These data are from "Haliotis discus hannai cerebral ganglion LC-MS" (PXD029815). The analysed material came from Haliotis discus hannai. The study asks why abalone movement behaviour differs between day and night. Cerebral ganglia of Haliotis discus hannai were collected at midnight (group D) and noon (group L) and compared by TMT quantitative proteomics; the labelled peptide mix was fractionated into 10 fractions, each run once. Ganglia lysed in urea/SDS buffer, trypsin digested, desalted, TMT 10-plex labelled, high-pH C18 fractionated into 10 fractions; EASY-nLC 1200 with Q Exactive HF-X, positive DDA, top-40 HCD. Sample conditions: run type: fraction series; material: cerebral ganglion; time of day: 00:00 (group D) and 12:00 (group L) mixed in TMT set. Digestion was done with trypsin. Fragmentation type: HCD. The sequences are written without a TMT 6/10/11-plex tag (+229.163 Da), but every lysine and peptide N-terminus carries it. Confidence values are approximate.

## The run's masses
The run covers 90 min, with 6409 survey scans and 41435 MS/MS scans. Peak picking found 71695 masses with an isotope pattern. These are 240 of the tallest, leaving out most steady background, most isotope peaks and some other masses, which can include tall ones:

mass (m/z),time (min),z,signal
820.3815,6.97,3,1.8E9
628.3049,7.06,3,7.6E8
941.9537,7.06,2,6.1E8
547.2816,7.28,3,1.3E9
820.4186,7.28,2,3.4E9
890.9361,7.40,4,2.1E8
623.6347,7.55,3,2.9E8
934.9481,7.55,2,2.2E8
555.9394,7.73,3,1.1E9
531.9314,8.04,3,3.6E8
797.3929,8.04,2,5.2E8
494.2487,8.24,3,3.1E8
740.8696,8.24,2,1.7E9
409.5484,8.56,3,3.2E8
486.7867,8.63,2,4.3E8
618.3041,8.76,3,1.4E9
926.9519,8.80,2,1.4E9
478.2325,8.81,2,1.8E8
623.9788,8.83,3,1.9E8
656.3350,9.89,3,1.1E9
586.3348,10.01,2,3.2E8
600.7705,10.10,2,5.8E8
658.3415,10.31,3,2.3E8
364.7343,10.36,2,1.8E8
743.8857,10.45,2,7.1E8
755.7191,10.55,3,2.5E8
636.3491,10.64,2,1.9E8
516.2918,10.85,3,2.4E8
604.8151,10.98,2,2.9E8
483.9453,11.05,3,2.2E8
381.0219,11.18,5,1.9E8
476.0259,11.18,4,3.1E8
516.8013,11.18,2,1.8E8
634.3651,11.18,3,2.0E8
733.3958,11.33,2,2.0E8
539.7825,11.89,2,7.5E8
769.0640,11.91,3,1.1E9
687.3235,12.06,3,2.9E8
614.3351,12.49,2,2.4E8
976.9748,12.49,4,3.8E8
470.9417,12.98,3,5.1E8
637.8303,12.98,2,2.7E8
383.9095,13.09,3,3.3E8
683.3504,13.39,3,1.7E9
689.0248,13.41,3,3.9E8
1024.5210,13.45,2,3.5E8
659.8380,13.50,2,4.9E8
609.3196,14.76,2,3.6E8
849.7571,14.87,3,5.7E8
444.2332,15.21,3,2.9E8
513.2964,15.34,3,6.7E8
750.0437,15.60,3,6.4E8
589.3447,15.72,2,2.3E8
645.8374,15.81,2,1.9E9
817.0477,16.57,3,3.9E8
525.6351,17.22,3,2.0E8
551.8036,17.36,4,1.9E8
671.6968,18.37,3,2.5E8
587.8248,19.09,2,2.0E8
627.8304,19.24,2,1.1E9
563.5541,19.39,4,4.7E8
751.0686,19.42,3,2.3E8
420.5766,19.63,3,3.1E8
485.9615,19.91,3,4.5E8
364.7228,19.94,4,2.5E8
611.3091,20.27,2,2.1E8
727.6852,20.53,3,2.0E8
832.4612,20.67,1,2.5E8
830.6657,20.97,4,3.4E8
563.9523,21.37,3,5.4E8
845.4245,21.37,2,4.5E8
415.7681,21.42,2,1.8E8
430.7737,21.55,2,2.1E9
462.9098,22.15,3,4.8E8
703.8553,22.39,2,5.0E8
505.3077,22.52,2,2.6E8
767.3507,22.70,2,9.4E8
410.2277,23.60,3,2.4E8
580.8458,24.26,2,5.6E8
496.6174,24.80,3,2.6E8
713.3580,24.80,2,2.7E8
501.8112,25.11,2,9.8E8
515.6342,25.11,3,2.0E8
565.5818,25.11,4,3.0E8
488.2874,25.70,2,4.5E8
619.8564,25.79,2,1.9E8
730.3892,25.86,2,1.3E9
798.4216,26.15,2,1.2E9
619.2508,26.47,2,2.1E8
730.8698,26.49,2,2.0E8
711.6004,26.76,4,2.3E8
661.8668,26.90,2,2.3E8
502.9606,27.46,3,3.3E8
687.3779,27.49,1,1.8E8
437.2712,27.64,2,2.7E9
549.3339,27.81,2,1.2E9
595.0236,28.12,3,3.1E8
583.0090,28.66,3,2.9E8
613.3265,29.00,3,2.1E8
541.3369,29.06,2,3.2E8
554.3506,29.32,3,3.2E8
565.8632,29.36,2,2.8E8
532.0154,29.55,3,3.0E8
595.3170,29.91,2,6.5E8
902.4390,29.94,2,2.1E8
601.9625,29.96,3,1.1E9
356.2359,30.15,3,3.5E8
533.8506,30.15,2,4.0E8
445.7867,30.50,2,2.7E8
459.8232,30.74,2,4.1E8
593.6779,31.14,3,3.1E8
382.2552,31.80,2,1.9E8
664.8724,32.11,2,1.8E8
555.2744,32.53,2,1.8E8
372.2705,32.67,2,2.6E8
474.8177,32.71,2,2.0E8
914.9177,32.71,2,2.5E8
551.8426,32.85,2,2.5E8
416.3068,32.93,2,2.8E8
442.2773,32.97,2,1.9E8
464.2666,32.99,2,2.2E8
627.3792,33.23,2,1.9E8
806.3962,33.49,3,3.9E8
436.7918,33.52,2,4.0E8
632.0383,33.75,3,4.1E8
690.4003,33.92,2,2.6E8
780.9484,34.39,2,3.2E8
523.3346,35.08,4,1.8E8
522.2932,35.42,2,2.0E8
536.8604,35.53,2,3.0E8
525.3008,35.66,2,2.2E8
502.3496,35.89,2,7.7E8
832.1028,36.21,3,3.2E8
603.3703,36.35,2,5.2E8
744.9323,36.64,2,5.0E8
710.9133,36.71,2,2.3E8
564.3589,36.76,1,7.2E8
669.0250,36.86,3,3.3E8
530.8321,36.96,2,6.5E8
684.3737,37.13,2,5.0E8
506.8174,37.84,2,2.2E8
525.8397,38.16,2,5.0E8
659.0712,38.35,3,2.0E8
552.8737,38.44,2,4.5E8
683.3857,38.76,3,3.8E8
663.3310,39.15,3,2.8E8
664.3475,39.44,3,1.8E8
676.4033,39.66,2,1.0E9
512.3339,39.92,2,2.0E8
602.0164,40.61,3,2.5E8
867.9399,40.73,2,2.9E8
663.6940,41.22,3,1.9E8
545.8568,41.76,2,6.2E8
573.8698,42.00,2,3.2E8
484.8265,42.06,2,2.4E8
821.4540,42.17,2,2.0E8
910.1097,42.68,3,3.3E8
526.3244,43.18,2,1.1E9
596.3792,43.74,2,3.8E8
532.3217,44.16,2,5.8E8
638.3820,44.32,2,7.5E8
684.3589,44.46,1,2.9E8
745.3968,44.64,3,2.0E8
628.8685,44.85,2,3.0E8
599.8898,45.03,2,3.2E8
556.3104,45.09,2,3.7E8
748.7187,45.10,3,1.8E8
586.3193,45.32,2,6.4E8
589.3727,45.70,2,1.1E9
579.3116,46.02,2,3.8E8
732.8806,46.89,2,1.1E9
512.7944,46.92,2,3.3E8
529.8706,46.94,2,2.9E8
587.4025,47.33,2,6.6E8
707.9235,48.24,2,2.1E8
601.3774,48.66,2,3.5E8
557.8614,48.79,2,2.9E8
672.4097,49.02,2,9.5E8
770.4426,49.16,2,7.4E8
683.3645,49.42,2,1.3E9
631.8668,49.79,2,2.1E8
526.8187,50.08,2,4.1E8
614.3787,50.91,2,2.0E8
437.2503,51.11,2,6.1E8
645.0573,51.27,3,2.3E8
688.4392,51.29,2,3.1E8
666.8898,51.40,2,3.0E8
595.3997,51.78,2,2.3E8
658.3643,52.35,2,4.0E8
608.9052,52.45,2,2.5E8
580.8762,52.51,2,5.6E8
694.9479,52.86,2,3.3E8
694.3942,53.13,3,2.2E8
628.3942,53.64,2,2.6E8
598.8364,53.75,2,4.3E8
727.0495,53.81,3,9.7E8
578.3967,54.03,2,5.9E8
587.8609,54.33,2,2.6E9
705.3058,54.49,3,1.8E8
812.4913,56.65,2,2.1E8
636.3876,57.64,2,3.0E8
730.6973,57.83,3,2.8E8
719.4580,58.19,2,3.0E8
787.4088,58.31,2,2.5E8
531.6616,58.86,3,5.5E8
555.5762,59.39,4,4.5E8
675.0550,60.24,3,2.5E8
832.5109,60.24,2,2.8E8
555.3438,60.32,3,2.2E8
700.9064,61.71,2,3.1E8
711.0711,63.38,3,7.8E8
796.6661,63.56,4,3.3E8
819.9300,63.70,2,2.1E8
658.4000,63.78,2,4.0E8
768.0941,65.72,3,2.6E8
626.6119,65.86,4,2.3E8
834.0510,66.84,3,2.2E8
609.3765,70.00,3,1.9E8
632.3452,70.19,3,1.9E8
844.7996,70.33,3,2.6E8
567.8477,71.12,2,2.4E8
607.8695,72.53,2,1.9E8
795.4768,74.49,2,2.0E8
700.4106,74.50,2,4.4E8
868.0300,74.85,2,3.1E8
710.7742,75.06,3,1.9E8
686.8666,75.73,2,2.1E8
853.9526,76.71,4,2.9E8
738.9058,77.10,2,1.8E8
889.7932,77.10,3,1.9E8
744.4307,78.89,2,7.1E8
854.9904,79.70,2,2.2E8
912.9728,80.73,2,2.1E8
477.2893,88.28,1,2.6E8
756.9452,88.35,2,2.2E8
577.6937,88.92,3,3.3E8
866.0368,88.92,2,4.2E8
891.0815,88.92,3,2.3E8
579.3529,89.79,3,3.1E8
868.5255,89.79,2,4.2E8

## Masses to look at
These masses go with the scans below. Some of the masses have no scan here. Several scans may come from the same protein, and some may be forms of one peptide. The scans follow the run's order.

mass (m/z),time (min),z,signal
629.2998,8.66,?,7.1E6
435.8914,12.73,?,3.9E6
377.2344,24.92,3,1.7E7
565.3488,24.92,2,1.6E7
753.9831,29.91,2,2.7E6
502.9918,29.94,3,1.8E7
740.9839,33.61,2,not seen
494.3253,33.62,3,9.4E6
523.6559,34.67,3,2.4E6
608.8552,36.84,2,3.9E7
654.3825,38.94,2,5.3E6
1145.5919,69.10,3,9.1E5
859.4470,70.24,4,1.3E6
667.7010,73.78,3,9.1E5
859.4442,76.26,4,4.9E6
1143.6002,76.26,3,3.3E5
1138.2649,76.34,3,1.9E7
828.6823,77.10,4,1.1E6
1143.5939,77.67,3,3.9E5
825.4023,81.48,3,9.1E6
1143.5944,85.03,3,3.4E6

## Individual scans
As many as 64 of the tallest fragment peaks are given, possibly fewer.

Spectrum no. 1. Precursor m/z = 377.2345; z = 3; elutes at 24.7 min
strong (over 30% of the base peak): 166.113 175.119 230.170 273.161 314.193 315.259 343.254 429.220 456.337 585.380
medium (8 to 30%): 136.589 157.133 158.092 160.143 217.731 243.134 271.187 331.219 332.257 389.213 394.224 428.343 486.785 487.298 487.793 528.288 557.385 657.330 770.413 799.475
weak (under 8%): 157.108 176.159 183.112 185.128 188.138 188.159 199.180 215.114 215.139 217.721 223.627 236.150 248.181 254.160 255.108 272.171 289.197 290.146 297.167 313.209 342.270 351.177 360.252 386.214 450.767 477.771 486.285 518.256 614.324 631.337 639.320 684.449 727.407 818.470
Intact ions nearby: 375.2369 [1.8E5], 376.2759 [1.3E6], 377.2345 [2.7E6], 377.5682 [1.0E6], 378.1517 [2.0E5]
Sequence: LLEVDRR
Estimated confidence: 99%
Protein: Cytochrome c oxidase subunit 2 (COII, K9K119, Haliotis discus)
Ions assigned: b1 = 343.254 | y2^2 = 166.113 | y1 = 175.119 | tag ion = 230.170 | b2 = 456.337 | b3 = 585.380 | y4^2 = 273.161 | y2-NH3 = 314.193 | a1 = 315.259 | y3-NH3 = 429.220 | y2 = 331.219 | y4-NH3 = 528.288 | y6^2 = 394.224 | b5 = 799.475 | a3 = 557.385 | y6-NH3 = 770.413 | a2 = 428.343 | internal LE = 243.134 | y1-NH3 = 158.092 | y5-NH3 = 657.330 | y2-H2O = 313.209 | internal LE-CO = 215.139 | y3^2 = 223.627 | b4 = 684.449 | y3-NH3^2 = 215.114 | y1-H2O = 157.108

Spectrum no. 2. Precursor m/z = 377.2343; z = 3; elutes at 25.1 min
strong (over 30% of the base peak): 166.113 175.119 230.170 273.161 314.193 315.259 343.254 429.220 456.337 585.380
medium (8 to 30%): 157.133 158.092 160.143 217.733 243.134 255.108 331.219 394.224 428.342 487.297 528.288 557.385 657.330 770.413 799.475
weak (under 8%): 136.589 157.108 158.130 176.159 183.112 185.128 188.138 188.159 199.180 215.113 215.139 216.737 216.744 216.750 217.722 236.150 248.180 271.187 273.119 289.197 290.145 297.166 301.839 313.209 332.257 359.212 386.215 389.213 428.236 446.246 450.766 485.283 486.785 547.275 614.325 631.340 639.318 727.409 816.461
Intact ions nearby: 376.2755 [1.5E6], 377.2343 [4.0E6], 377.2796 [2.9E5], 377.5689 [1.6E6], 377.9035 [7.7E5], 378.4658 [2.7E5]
The same precursor as scan 1 and at about the same time. The peaks in common include that scan's b2, b3, b5, y1, y2, y2^2, y4^2 and y6^2.
Sequence: LLEVDRR
Estimated confidence: 99%
Protein: Cytochrome c oxidase subunit 2 (COII, K9K119, Haliotis discus)
Ions assigned: y1 = 175.119 | y2^2 = 166.113 | b1 = 343.254 | tag ion = 230.170 | b2 = 456.337 | b3 = 585.380 | y4^2 = 273.161 | y2-NH3 = 314.193 | y3-NH3 = 429.220 | a1 = 315.259 | y2 = 331.219 | y4-NH3 = 528.288 | b5 = 799.475 | a3 = 557.385 | y6^2 = 394.224 | y5-NH3 = 657.330 | a2 = 428.342 | y6-NH3 = 770.413 | y1-NH3 = 158.092 | internal LE = 243.134 | y2-H2O = 313.209 | y1-H2O = 157.108 | y3-H2O = 428.236 | internal LE-CO = 215.139 | y3-NH3^2 = 215.113 | y3 = 446.246

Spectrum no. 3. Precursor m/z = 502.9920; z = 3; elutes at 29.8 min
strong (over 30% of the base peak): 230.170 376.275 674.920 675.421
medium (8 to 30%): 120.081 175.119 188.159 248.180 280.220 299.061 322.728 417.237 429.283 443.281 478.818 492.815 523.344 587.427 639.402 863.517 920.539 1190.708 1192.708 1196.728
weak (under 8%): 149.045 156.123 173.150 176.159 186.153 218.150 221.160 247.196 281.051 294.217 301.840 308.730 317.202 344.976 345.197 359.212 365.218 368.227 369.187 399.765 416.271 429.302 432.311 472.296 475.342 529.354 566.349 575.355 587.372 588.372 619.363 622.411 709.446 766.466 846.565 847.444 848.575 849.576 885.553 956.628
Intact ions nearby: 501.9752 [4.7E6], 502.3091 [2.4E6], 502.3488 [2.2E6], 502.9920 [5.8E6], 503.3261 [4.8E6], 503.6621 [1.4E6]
Sequence: KGPGSVFK
Estimated confidence: 99%
Protein: Ribosomal protein L8 (RPL8, A0A0H4Q144, Haliotis discus)
Ions assigned: tag ion = 230.170 | y1 = 376.275 | y2 = 523.344 | b5^2 = 443.281 | y7 = 920.539 | imm(F) = 120.081 | b6^2 = 492.815 | b1 = 587.427 | b2^2 = 322.728 | y6 = 863.517 | b7^2 = 566.349 | y3 = 622.411 | b4^2 = 399.765 | b1^2 = 294.217 | b5 = 885.553 | y5 = 766.466 | y4 = 709.446

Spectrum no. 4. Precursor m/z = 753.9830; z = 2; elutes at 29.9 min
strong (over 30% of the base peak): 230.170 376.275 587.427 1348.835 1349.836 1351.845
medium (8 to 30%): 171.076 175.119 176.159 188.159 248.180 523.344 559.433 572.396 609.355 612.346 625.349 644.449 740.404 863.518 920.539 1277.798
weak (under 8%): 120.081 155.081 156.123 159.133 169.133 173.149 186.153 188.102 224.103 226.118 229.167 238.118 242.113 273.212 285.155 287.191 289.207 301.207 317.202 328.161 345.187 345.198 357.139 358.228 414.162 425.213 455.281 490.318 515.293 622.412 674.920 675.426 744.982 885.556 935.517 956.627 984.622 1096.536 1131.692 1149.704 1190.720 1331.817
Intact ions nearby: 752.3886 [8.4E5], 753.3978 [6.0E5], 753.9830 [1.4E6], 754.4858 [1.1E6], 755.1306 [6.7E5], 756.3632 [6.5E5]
The same neutral mass as scan 3, at another charge and at about the same time. The peaks in common include scan 3's b1, b5, y1, y2, y3, y6 and y7.
Sequence: KGPGSVFK
Estimated confidence: 98%
Protein: Ribosomal protein L8 (RPL8, A0A0H4Q144, Haliotis discus)
Ions assigned: tag ion = 230.170 | y1 = 376.275 | b1 = 587.427 | y7 = 920.539 | y2 = 523.344 | b2 = 644.449 | y6 = 863.518 | a1 = 559.433 | b6 = 984.622 | internal PGS = 242.113 | b5 = 885.556 | y3 = 622.412 | prec-H2O^2 = 744.982 | b7 = 1131.692 | a6 = 956.627 | imm(F) = 120.081 | internal PGS-H2O = 224.103

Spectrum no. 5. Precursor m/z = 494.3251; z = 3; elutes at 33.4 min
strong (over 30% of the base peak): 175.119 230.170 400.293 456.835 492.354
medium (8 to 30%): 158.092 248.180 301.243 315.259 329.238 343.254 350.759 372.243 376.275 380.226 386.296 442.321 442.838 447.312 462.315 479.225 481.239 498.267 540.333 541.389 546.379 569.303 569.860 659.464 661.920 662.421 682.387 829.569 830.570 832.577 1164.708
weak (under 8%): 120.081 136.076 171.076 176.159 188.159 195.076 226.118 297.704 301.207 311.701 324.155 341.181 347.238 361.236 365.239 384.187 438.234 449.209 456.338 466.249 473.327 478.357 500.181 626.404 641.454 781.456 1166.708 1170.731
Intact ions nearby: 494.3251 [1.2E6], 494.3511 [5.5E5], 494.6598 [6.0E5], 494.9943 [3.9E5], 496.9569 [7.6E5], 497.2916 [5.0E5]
Sequence: IKVIAPPER
Estimated confidence: 99%
Protein: Actin (Q6U1K1, Haliotis discus)
Ions assigned: tag ion = 230.170 | y1 = 175.119 | b5^2 = 492.354 | b4^2 = 456.835 | b3^2 = 400.293 | y4 = 498.267 | b2^2 = 350.759 | y4-NH3 = 481.239 | y5 = 569.303 | b1 = 343.254 | a1 = 315.259 | y8^2 = 569.860 | y6 = 682.387 | y1-NH3 = 158.092 | y3-NH3 = 384.187 | y7 = 781.456 | internal PPE = 324.155 | internal KVIA = 641.454

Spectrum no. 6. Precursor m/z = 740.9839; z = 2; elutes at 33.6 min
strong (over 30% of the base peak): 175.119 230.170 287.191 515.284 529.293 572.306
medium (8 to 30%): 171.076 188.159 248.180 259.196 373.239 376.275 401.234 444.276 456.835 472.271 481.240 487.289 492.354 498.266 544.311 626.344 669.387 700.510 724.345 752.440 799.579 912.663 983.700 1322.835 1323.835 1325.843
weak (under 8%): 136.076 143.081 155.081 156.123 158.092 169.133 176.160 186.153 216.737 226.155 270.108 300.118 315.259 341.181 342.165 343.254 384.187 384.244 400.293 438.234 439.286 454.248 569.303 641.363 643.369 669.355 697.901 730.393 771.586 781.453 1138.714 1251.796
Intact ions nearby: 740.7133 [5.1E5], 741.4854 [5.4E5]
The same neutral mass as scan 5, at another charge and at about the same time. Shared peaks include scan 5's b1, b4^2, b5^2, y1, y4, y5 and y7.
Sequence: IKVIAPPER
Estimated confidence: 99%
Protein: Actin (Q6U1K1, Haliotis discus)
Ions assigned: tag ion = 230.170 | y1 = 175.119 | b5 = 983.700 | y4 = 498.266 | b3 = 799.579 | b4 = 912.663 | b5^2 = 492.354 | b2 = 700.510 | y4-NH3 = 481.240 | b4^2 = 456.835 | b1 = 343.254 | a1 = 315.259 | y5 = 569.303 | y1-NH3 = 158.092 | y8 = 1138.714 | a3 = 771.586 | y3-NH3 = 384.187 | y7 = 781.453

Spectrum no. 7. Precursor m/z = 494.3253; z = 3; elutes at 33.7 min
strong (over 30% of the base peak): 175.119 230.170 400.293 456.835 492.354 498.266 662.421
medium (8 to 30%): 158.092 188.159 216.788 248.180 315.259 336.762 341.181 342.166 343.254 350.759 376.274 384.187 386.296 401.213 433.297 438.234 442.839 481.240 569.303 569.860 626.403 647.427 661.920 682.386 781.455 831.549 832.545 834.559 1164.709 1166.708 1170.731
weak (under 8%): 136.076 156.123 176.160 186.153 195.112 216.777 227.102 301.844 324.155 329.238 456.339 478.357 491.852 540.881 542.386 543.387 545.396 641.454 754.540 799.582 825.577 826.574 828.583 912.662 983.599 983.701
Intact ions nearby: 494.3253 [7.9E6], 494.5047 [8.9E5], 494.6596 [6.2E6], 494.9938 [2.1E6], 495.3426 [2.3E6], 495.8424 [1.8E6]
Same precursor as scan 5 and at about the same time. Shared peaks include that scan's b4^2, b5^2, y1, y4, y5, y6, y7 and y8^2.
Sequence: IKVIAPPER
Estimated confidence: 99%
Protein: Actin (Q6U1K1, Haliotis discus)
Ions assigned: tag ion = 230.170 | y1 = 175.119 | b5^2 = 492.354 | b4^2 = 456.835 | b3^2 = 400.293 | y4 = 498.266 | y5 = 569.303 | y4-NH3 = 481.240 | b2^2 = 350.759 | b1 = 343.254 | a1 = 315.259 | y6 = 682.386 | y8^2 = 569.860 | y1-NH3 = 158.092 | y7 = 781.455 | y3-NH3 = 384.187 | y3 = 401.213 | internal PPE = 324.155 | internal PP = 195.112 | internal PE = 227.102 | internal KVIA = 641.454 | b6^2 = 540.881 | b5 = 983.701 | b4 = 912.662 | b3 = 799.582

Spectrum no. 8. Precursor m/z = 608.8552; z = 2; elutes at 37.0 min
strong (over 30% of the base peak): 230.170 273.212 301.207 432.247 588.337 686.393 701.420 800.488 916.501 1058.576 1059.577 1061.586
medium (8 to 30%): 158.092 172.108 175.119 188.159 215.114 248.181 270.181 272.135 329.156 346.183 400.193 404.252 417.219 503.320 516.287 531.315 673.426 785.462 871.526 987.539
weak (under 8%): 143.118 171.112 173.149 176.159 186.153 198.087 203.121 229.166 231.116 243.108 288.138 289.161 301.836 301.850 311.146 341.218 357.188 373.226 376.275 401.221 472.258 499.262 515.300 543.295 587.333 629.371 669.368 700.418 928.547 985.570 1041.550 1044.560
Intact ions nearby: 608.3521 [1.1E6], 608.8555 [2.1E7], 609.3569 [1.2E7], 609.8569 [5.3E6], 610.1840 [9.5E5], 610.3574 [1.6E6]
Sequence: AMVGIVAGGGR
Estimated confidence: 99%
Protein: Ribosomal protein L8 (RPL8, A0A0H4Q144, Haliotis discus)
Ions assigned: tag ion = 230.170 | b4 = 588.337 | b5 = 701.420 | b1 = 301.207 | b2 = 432.247 | y8 = 686.393 | a1 = 273.212 | y10 = 916.501 | b6 = 800.488 | y9 = 785.462 | y1 = 175.119 | y1-NH3 = 158.092 | b3 = 531.315 | y4-NH3 = 329.156 | a2 = 404.252 | y5-NH3 = 400.193 | a5 = 673.426 | a3 = 503.320 | y3-NH3 = 272.135 | y5 = 417.219 | y2-NH3 = 215.114 | y6 = 516.287 | b7 = 871.526 | y4 = 346.183 | internal VGI = 270.181 | y6-NH3 = 499.262 | b8 = 928.547 | internal MVGI = 401.221 | b9 = 985.570 | y7 = 629.371 | internal MVG = 288.138 | internal GIVA = 341.218 | internal AGGG = 243.108 | internal MV-CO = 203.121 | internal MV = 231.116 | y3 = 289.161 | y8-NH3 = 669.368 | internal GI = 171.112 | internal GI-CO = 143.118

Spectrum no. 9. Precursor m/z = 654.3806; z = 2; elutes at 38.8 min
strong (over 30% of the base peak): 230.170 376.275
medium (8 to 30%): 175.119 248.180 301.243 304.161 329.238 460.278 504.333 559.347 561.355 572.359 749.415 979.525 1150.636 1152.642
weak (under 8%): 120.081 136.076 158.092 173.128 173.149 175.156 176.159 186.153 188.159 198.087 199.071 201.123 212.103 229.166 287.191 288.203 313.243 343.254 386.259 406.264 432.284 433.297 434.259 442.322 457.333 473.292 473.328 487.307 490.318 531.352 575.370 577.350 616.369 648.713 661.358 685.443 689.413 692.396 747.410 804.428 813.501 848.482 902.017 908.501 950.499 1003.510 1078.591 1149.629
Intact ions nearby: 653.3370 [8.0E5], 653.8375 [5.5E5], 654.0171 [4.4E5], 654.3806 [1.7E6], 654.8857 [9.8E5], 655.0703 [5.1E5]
Sequence: VMVGMGQK
Estimated confidence: 99%
Protein: Actin (Q6U1K1, Haliotis discus)
Ions assigned: tag ion = 230.170 | y1 = 376.275 | b1 = 329.238 | b2 = 460.278 | a1 = 301.243 | y5 = 749.415 | y7 = 979.525 | y2 = 504.333 | y3 = 561.355 | b3 = 559.347 | b4 = 616.369 | y6 = 848.482 | y2-NH3 = 487.307 | b6 = 804.428 | b5 = 747.410 | a2 = 432.284 | a3 = 531.352 | y4 = 692.396

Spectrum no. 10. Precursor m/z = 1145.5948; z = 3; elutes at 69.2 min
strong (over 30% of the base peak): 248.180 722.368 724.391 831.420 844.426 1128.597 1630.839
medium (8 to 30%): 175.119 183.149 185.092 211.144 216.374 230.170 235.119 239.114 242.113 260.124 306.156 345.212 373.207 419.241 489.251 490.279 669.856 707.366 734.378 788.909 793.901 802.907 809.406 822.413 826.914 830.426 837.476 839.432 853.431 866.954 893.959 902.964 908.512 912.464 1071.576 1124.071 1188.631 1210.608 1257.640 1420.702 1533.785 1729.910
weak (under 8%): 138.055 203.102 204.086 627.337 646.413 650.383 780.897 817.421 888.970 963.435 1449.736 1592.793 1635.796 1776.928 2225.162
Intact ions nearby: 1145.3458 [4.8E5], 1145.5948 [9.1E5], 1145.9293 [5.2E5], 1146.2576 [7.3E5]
Sequence: TTGIVLDSGDGVTHTVPIYEGYALPHAIMR and a sodium ion in place of a proton (+21.982 Da), position not fixed by the fragments
Estimated confidence: 90%
Protein: Actin (Q6U1K1, Haliotis discus)
Ions assigned: y14 = 1630.839 | y6 = 724.391 | b15-H2O^2 = 844.426 | y10 = 1128.597 | y12 = 1420.702 | b14^2 = 802.907 | b15^2 = 853.431 | y11 = 1257.640 | y8 = 908.512 | y1 = 175.119 | internal PI-CO = 183.149 | b16-H2O^2 = 893.959 | b10 = 1210.608 | internal PH = 235.119 | y7 = 837.476 | tag ion = 230.170 | y6-NH3 = 707.366 | internal PI = 211.144 | y3 = 419.241 | b14-H2O^2 = 793.901 | b16^2 = 902.964 | y2 = 306.156 | internal TH = 239.114 | y9 = 1071.576 | y4 = 490.279 | y15 = 1729.910 | y13 = 1533.785 | y20 = 2225.162 | y5 = 627.337 | b13-H2O = 1449.736

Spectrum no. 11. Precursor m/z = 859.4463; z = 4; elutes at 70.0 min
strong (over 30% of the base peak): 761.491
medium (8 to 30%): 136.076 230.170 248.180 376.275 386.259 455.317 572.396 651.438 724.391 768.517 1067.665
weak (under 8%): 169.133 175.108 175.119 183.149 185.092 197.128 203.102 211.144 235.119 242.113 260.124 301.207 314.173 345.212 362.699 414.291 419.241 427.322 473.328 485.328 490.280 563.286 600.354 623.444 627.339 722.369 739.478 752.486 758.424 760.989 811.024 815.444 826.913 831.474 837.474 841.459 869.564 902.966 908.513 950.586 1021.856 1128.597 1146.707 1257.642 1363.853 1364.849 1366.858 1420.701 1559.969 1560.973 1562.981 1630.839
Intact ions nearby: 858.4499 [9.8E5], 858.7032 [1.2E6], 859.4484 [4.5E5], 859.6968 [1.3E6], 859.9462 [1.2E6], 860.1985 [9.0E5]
Sequence: TTGIVLDSGDGVTHTVPIYEGYALPHAIMR with a sodium ion in place of a proton (+21.982 Da) (unlocalised)
Estimated confidence: 40%
Protein: Actin (Q6U1K1, Haliotis discus), if the peptide is right
Ions assigned: y6 = 724.391 | tag ion = 230.170 | imm(Y) = 136.076 | y10 = 1128.597 | y4 = 490.280 | y1 = 175.119 | y8 = 908.513 | y3 = 419.241 | y5^2 = 314.173 | y7 = 837.474 | y6^2 = 362.699 | y5 = 627.339 | y12 = 1420.701 | y14 = 1630.839 | b16^2 = 902.966 | y11 = 1257.642

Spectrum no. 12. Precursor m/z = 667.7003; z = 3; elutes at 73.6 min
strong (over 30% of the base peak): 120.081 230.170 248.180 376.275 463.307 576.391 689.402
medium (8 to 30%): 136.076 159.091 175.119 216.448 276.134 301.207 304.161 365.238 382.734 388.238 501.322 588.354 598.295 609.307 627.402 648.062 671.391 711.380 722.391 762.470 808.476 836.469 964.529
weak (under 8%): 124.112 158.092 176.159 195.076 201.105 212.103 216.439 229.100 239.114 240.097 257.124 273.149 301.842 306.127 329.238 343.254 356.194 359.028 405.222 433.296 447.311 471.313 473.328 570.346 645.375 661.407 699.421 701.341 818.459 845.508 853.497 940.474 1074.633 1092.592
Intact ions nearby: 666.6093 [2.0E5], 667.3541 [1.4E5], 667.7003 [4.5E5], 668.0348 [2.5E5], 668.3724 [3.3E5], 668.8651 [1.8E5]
Sequence: ASLSTFQQM[Oxidation]WISK
Estimated confidence: 99%
Protein: Actin (Q6U1K1, Haliotis discus)
Ions assigned: y2 = 463.307 | tag ion = 230.170 | imm(F) = 120.081 | y1 = 376.275 | y3 = 576.391 | b5 = 689.402 | b5-H2O = 671.391 | imm(W) = 159.091 | b4 = 588.354 | y4 = 762.470 | b3 = 501.322 | b6 = 836.469 | b7 = 964.529 | internal FQ = 276.134 | b2 = 388.238 | a6 = 808.476 | b1 = 301.207 | y5-CH4SO = 845.508 | a3 = 473.328 | b4-H2O = 570.346 | a5 = 661.407 | b6-H2O = 818.459 | internal QQ = 257.124 | b8 = 1092.592

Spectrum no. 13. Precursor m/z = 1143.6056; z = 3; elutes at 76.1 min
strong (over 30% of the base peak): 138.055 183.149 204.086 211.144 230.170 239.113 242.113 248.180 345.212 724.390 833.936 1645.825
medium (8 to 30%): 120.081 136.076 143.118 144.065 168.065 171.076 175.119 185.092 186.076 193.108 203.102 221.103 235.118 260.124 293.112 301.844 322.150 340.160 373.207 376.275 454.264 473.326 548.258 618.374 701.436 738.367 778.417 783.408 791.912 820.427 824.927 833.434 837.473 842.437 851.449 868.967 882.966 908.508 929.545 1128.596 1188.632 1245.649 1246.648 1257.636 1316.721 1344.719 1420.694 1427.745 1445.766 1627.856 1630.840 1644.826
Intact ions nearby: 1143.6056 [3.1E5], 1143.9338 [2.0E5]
Against scan 10, this peptide measures about 5.97 Da lighter. Shared peaks include that scan's y1, y6, y7, y8, y10, y11 and y12.
Sequence: TTGIVLDSGDGVTHTVP[Oxidation]IYEGYALPHAIMR
Estimated confidence: 65%
Could also be: TTGIVLDSGDGVTH[Oxidation]TVPIYEGYALPHAIMR - 5%
The doubt is over which residue is modified.
Protein: Actin (Q6U1K1, Haliotis discus), if the peptide is right
Ions assigned (top candidate): tag ion = 230.170 | y6 = 724.390 | y1 = 175.119 | b12 = 1344.719 | b13 = 1445.766 | b10 = 1188.632 | imm(Y) = 136.076 | b15-H2O^2 = 833.434 | internal THT-H2O = 322.150 | b15^2 = 842.437 | y10 = 1128.596 | b14^2 = 791.912 | y12 = 1420.694 | b13-H2O = 1427.745 | b7 = 929.545 | b11+i = 1246.648 | y7 = 837.473 | a12 = 1316.721 | y8 = 908.508 | internal THT = 340.160 | b11 = 1245.649 | b5 = 701.436 | y11 = 1257.636 | b16-H2O^2 = 882.966

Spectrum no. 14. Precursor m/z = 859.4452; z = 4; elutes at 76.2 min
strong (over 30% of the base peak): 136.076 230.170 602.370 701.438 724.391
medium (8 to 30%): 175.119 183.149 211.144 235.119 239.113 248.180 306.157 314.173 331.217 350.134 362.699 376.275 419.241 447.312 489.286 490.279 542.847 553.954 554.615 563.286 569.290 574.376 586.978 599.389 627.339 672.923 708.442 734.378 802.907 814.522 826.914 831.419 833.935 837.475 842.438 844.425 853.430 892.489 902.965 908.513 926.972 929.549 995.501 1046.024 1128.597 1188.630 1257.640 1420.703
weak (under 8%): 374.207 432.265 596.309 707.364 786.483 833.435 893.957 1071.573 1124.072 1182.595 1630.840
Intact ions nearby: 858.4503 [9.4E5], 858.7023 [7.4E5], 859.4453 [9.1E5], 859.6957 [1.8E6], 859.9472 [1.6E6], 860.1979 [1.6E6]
Sequence: none found

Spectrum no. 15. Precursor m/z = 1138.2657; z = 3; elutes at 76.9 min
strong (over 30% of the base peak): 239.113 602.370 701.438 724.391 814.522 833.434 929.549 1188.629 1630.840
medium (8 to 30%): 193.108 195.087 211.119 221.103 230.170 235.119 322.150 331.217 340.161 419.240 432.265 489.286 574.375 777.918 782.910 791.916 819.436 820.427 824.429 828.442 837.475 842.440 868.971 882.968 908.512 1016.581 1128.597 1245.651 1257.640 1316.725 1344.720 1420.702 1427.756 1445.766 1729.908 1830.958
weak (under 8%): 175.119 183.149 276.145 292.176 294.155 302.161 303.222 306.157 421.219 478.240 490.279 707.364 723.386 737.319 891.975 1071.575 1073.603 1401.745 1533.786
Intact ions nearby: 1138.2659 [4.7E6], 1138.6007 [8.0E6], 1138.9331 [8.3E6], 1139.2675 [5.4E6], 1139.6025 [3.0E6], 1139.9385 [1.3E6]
Against scan 10, this peptide measures about 21.99 Da lighter. Recurring here: scan 10's y8, y9, y10, y11, y12, y13, y14 and y15. Shifted by that mass, divided by the ion's charge: that scan's b10 to 1188.629, b14^2 to 791.916, b15^2 to 842.440, b16^2 to 891.975.
Sequence: TTGIVLDSGDGVTHTVPIYEGYALPHAIMR
Estimated confidence: 99%
Protein: Actin (Q6U1K1, Haliotis discus)
Ions assigned: y14 = 1630.840 | b5 = 701.438 | b15-H2O^2 = 833.434 | b7 = 929.549 | b4 = 602.370 | y6 = 724.391 | internal TH = 239.113 | b10 = 1188.629 | b6 = 814.522 | b12 = 1344.720 | b11 = 1245.651 | y10 = 1128.597 | b13 = 1445.766 | internal THT-H2O = 322.150 | b15^2 = 842.440 | b3 = 489.286 | b13-H2O = 1427.756 | internal TH-H2O = 221.103 | b14^2 = 791.916 | tag ion = 230.170 | b14-H2O^2 = 782.910 | y12 = 1420.702 | b1 = 331.217 | b16-H2O^2 = 882.968 | a4 = 574.375 | internal THT = 340.161 | internal TH-CO = 211.119 | y15 = 1729.908 | y11 = 1257.640 | y8 = 908.512 | internal PH = 235.119 | b2 = 432.265 | a12 = 1316.725 | y7 = 837.475 | b8 = 1016.581 | y16 = 1830.958 | y3 = 419.240 | y6-NH3 = 707.364 | y4 = 490.279 | y2 = 306.157 | y1 = 175.119 | b9 = 1073.603 | b16^2 = 891.975 | a1 = 303.222 | y13 = 1533.786 | y9 = 1071.575

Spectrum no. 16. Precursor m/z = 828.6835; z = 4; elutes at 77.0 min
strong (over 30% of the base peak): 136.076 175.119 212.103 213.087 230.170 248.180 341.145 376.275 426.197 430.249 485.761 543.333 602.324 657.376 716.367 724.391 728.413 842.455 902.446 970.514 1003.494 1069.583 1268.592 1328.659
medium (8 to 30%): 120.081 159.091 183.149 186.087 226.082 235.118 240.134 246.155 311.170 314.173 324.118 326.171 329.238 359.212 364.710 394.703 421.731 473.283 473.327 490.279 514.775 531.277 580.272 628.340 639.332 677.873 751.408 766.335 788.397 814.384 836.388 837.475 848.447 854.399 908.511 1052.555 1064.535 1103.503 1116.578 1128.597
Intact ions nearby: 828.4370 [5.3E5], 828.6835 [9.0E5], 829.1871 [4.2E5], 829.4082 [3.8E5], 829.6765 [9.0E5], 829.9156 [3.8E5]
Compared with scan 15, this peptide measures about 101.07 Da lighter. Recurring here: scan 15's y1, y4, y6, y7, y8 and y10.
Sequence: TGIVLDSGDGVTHTVPIYEGYALPHAIMR
Estimated confidence: 90%
Protein: Actin (Q6U1K1, Haliotis discus)
Ions assigned: tag ion = 230.170 | y6 = 724.391 | y1 = 175.119 | imm(Y) = 136.076 | y8 = 908.511 | y7 = 837.475 | y4 = 490.279 | y10 = 1128.597 | y5^2 = 314.173 | a3 = 473.327

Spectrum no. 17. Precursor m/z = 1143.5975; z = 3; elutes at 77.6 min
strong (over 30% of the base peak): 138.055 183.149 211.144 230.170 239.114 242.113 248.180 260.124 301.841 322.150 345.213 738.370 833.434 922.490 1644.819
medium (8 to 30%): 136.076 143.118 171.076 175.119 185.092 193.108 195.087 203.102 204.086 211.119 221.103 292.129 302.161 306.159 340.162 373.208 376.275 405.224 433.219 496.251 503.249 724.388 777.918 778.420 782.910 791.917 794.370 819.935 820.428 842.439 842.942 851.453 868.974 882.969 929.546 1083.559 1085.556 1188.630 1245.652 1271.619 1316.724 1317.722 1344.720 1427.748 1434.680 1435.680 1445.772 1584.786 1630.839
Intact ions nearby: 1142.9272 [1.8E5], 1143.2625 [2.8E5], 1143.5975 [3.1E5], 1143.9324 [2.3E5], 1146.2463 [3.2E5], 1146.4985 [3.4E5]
Sequence: no confident match

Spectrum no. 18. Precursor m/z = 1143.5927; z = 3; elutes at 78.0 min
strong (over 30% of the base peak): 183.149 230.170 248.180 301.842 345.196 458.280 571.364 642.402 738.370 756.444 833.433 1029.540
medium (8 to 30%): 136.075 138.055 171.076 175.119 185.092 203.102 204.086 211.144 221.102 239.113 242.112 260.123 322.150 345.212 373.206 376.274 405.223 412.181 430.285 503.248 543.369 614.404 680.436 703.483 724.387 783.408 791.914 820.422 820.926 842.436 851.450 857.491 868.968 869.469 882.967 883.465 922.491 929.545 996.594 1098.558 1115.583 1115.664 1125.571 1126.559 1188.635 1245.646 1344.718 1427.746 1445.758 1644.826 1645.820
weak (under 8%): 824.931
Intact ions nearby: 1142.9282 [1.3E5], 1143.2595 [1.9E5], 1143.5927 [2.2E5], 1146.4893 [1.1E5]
Sequence: TTGIVLDSGDGVTHTVP[Oxidation]IYEGYALPHAIMR
Estimated confidence: 25%
Could also be: TTGIVLDSGDGVTHTVPIYEGYALPHAIM[Oxidation]R - 5%
The doubt is over which residue is modified.
Protein: Actin (Q6U1K1, Haliotis discus), if the peptide is right
Ions assigned (top candidate): tag ion = 230.170 | b15-H2O^2 = 833.433 | b10 = 1188.635 | y1 = 175.119 | b12 = 1344.718 | b16-H2O^2+i = 883.465 | b13 = 1445.758 | b13-H2O = 1427.746 | imm(Y) = 136.075 | b11 = 1245.646 | b15^2 = 842.436 | b7 = 929.545 | y6 = 724.387 | b14^2 = 791.914 | b16-H2O^2 = 882.967

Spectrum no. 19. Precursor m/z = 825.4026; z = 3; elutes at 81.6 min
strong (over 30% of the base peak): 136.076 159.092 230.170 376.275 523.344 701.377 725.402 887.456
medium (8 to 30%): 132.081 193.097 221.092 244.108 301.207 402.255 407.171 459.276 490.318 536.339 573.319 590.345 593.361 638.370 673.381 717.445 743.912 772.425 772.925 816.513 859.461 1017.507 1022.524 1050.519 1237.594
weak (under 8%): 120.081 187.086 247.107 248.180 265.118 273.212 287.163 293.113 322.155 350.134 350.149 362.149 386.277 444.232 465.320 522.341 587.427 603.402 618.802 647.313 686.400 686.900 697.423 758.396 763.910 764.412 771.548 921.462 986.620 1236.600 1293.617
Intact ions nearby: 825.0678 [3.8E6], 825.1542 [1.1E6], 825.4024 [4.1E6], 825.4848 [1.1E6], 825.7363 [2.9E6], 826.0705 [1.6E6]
Sequence: ATGNQWYWGYEYSDFK picked at isotope +1
Estimated confidence: 99%
Protein: Cytochrome c oxidase subunit 2 (COII, K9K119, Haliotis discus)
Ions assigned: imm(W) = 159.092 | b5 = 701.377 | y2 = 523.344 | imm(Y) = 136.076 | tag ion = 230.170 | y1 = 376.275 | b6 = 887.456 | y4 = 725.402 | b7 = 1050.519 | y3 = 638.370 | b4 = 573.319 | a6 = 859.461 | a5 = 673.381 | internal GY-CO = 193.097 | b1 = 301.207 | y8 = 1237.594 | y6 = 1017.507 | internal WG = 244.108 | a7 = 1022.524 | internal YWG = 407.171 | internal GY = 221.092 | b3 = 459.276 | b2 = 402.255 | internal YE = 293.113 | internal YE-CO = 265.118 | internal WY-CO = 322.155 | a1 = 273.212 | b9 = 1293.617 | internal WY = 350.149 | b8 = 1236.600 | internal GYE = 350.134 | imm(F) = 120.081

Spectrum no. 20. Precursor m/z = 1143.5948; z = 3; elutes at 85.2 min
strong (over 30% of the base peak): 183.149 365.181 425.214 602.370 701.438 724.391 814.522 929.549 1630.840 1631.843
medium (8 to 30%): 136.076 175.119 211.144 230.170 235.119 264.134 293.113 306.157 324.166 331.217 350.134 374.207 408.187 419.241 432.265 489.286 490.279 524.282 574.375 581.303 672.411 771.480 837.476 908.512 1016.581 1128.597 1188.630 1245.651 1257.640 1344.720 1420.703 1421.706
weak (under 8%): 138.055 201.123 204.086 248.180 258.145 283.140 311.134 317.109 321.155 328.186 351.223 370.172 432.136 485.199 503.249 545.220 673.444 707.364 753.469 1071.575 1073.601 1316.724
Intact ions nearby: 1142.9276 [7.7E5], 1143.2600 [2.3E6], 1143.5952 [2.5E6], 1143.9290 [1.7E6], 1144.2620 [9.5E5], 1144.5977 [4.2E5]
Relative to scan 15, this peptide measures about 15.99 Da heavier. Recurring here: that scan's y6, y7, y8, y9, y10, y11, y12 and y14.
Sequence: TTGIVLDSGDGVTH[Oxidation]TVPIYEGYALPHAIMR
Estimated confidence: 98%
Protein: Actin (Q6U1K1, Haliotis discus)
Ions assigned: b5 = 701.438 | b4 = 602.370 | y6 = 724.391 | b7 = 929.549 | y14+i = 1631.843 | b6 = 814.522 | y14 = 1630.840 | internal PI-CO = 183.149 | y10 = 1128.597 | b11 = 1245.651 | b10 = 1188.630 | b3 = 489.286 | internal PI = 211.144 | a4 = 574.375 | y8 = 908.512 | y12+i = 1421.706 | y12 = 1420.703 | y11 = 1257.640 | internal PH = 235.119 | b8 = 1016.581 | y7 = 837.476 | b12 = 1344.720 | y4 = 490.279 | y3 = 419.241 | imm(Y) = 136.076 | internal PIY = 374.207 | y2 = 306.157 | tag ion = 230.170 | b1 = 331.217 | b2 = 432.265 | y1 = 175.119 | internal YE = 293.113 | internal YEG = 350.134 | b9 = 1073.601 | internal PIYE = 503.249 | y9 = 1071.575 | a5 = 673.444 | y6-NH3 = 707.364 | internal GVT = 258.145 | a12 = 1316.724 | internal VT = 201.123 | internal SGDG = 317.109 | internal VLD = 328.186

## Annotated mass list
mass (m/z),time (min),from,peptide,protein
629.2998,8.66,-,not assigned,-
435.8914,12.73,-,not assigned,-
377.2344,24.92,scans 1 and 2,LLEVDRR,COII
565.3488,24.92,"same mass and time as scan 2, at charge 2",LLEVDRR,COII
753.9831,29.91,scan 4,KGPGSVFK,RPL8
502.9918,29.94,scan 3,KGPGSVFK,RPL8
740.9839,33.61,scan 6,IKVIAPPER,Actin (Q6U1K1)
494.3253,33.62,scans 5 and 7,IKVIAPPER,Actin (Q6U1K1)
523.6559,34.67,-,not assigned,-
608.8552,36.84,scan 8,AMVGIVAGGGR,RPL8
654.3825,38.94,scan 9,VMVGMGQK,Actin (Q6U1K1)
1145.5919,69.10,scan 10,TTGIVLDSGDGVTHTVPIYEGYALPHAIMR with a sodium ion in place of a proton (+21.982 Da) (unlocalised),Actin (Q6U1K1)
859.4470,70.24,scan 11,"TTGIVLDSGDGVTHTVPIYEGYALPHAIMR plus a sodium ion in place of a proton (+21.982 Da), site not determined (only a guess)","Actin (Q6U1K1), if the peptide is right"
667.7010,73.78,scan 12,ASLSTFQQM[Oxidation]WISK,Actin (Q6U1K1)
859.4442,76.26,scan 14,not assigned,-
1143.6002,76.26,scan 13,TTGIVLDSGDGVTHTVP[Oxidation]IYEGYALPHAIMR (uncertain),"Actin (Q6U1K1), if the peptide is right"
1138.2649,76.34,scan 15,TTGIVLDSGDGVTHTVPIYEGYALPHAIMR,Actin (Q6U1K1)
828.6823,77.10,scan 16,TGIVLDSGDGVTHTVPIYEGYALPHAIMR,Actin (Q6U1K1)
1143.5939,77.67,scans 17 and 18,TTGIVLDSGDGVTHTVP[Oxidation]IYEGYALPHAIMR (only a guess),"Actin (Q6U1K1), if the peptide is right"
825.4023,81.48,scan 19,ATGNQWYWGYEYSDFK picked at isotope +1,COII
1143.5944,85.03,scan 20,TTGIVLDSGDGVTH[Oxidation]TVPIYEGYALPHAIMR,Actin (Q6U1K1)

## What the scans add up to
- Scans 1, 2 and 19: 2 peptides of Cytochrome c oxidase subunit 2 (COII, K9K119, Haliotis discus). These scans cover residues 100-115 and 136-142 of its 231 residues.
- Scans 3, 4 and 8: 2 peptides of Ribosomal protein L8 (RPL8, A0A0H4Q144, Haliotis discus). These scans cover residues 5-12 and 159-169 of its 183 residues.
- Scans 5, 6, 7, 9, 10, 12, 15, 16 and 20: 5 peptides of Actin (Q6U1K1, Haliotis discus). These scans cover residues 44-51, 149-178, 328-336 and 348-360 of its 376 residues. Scans 11, 13 and 18 may belong here too.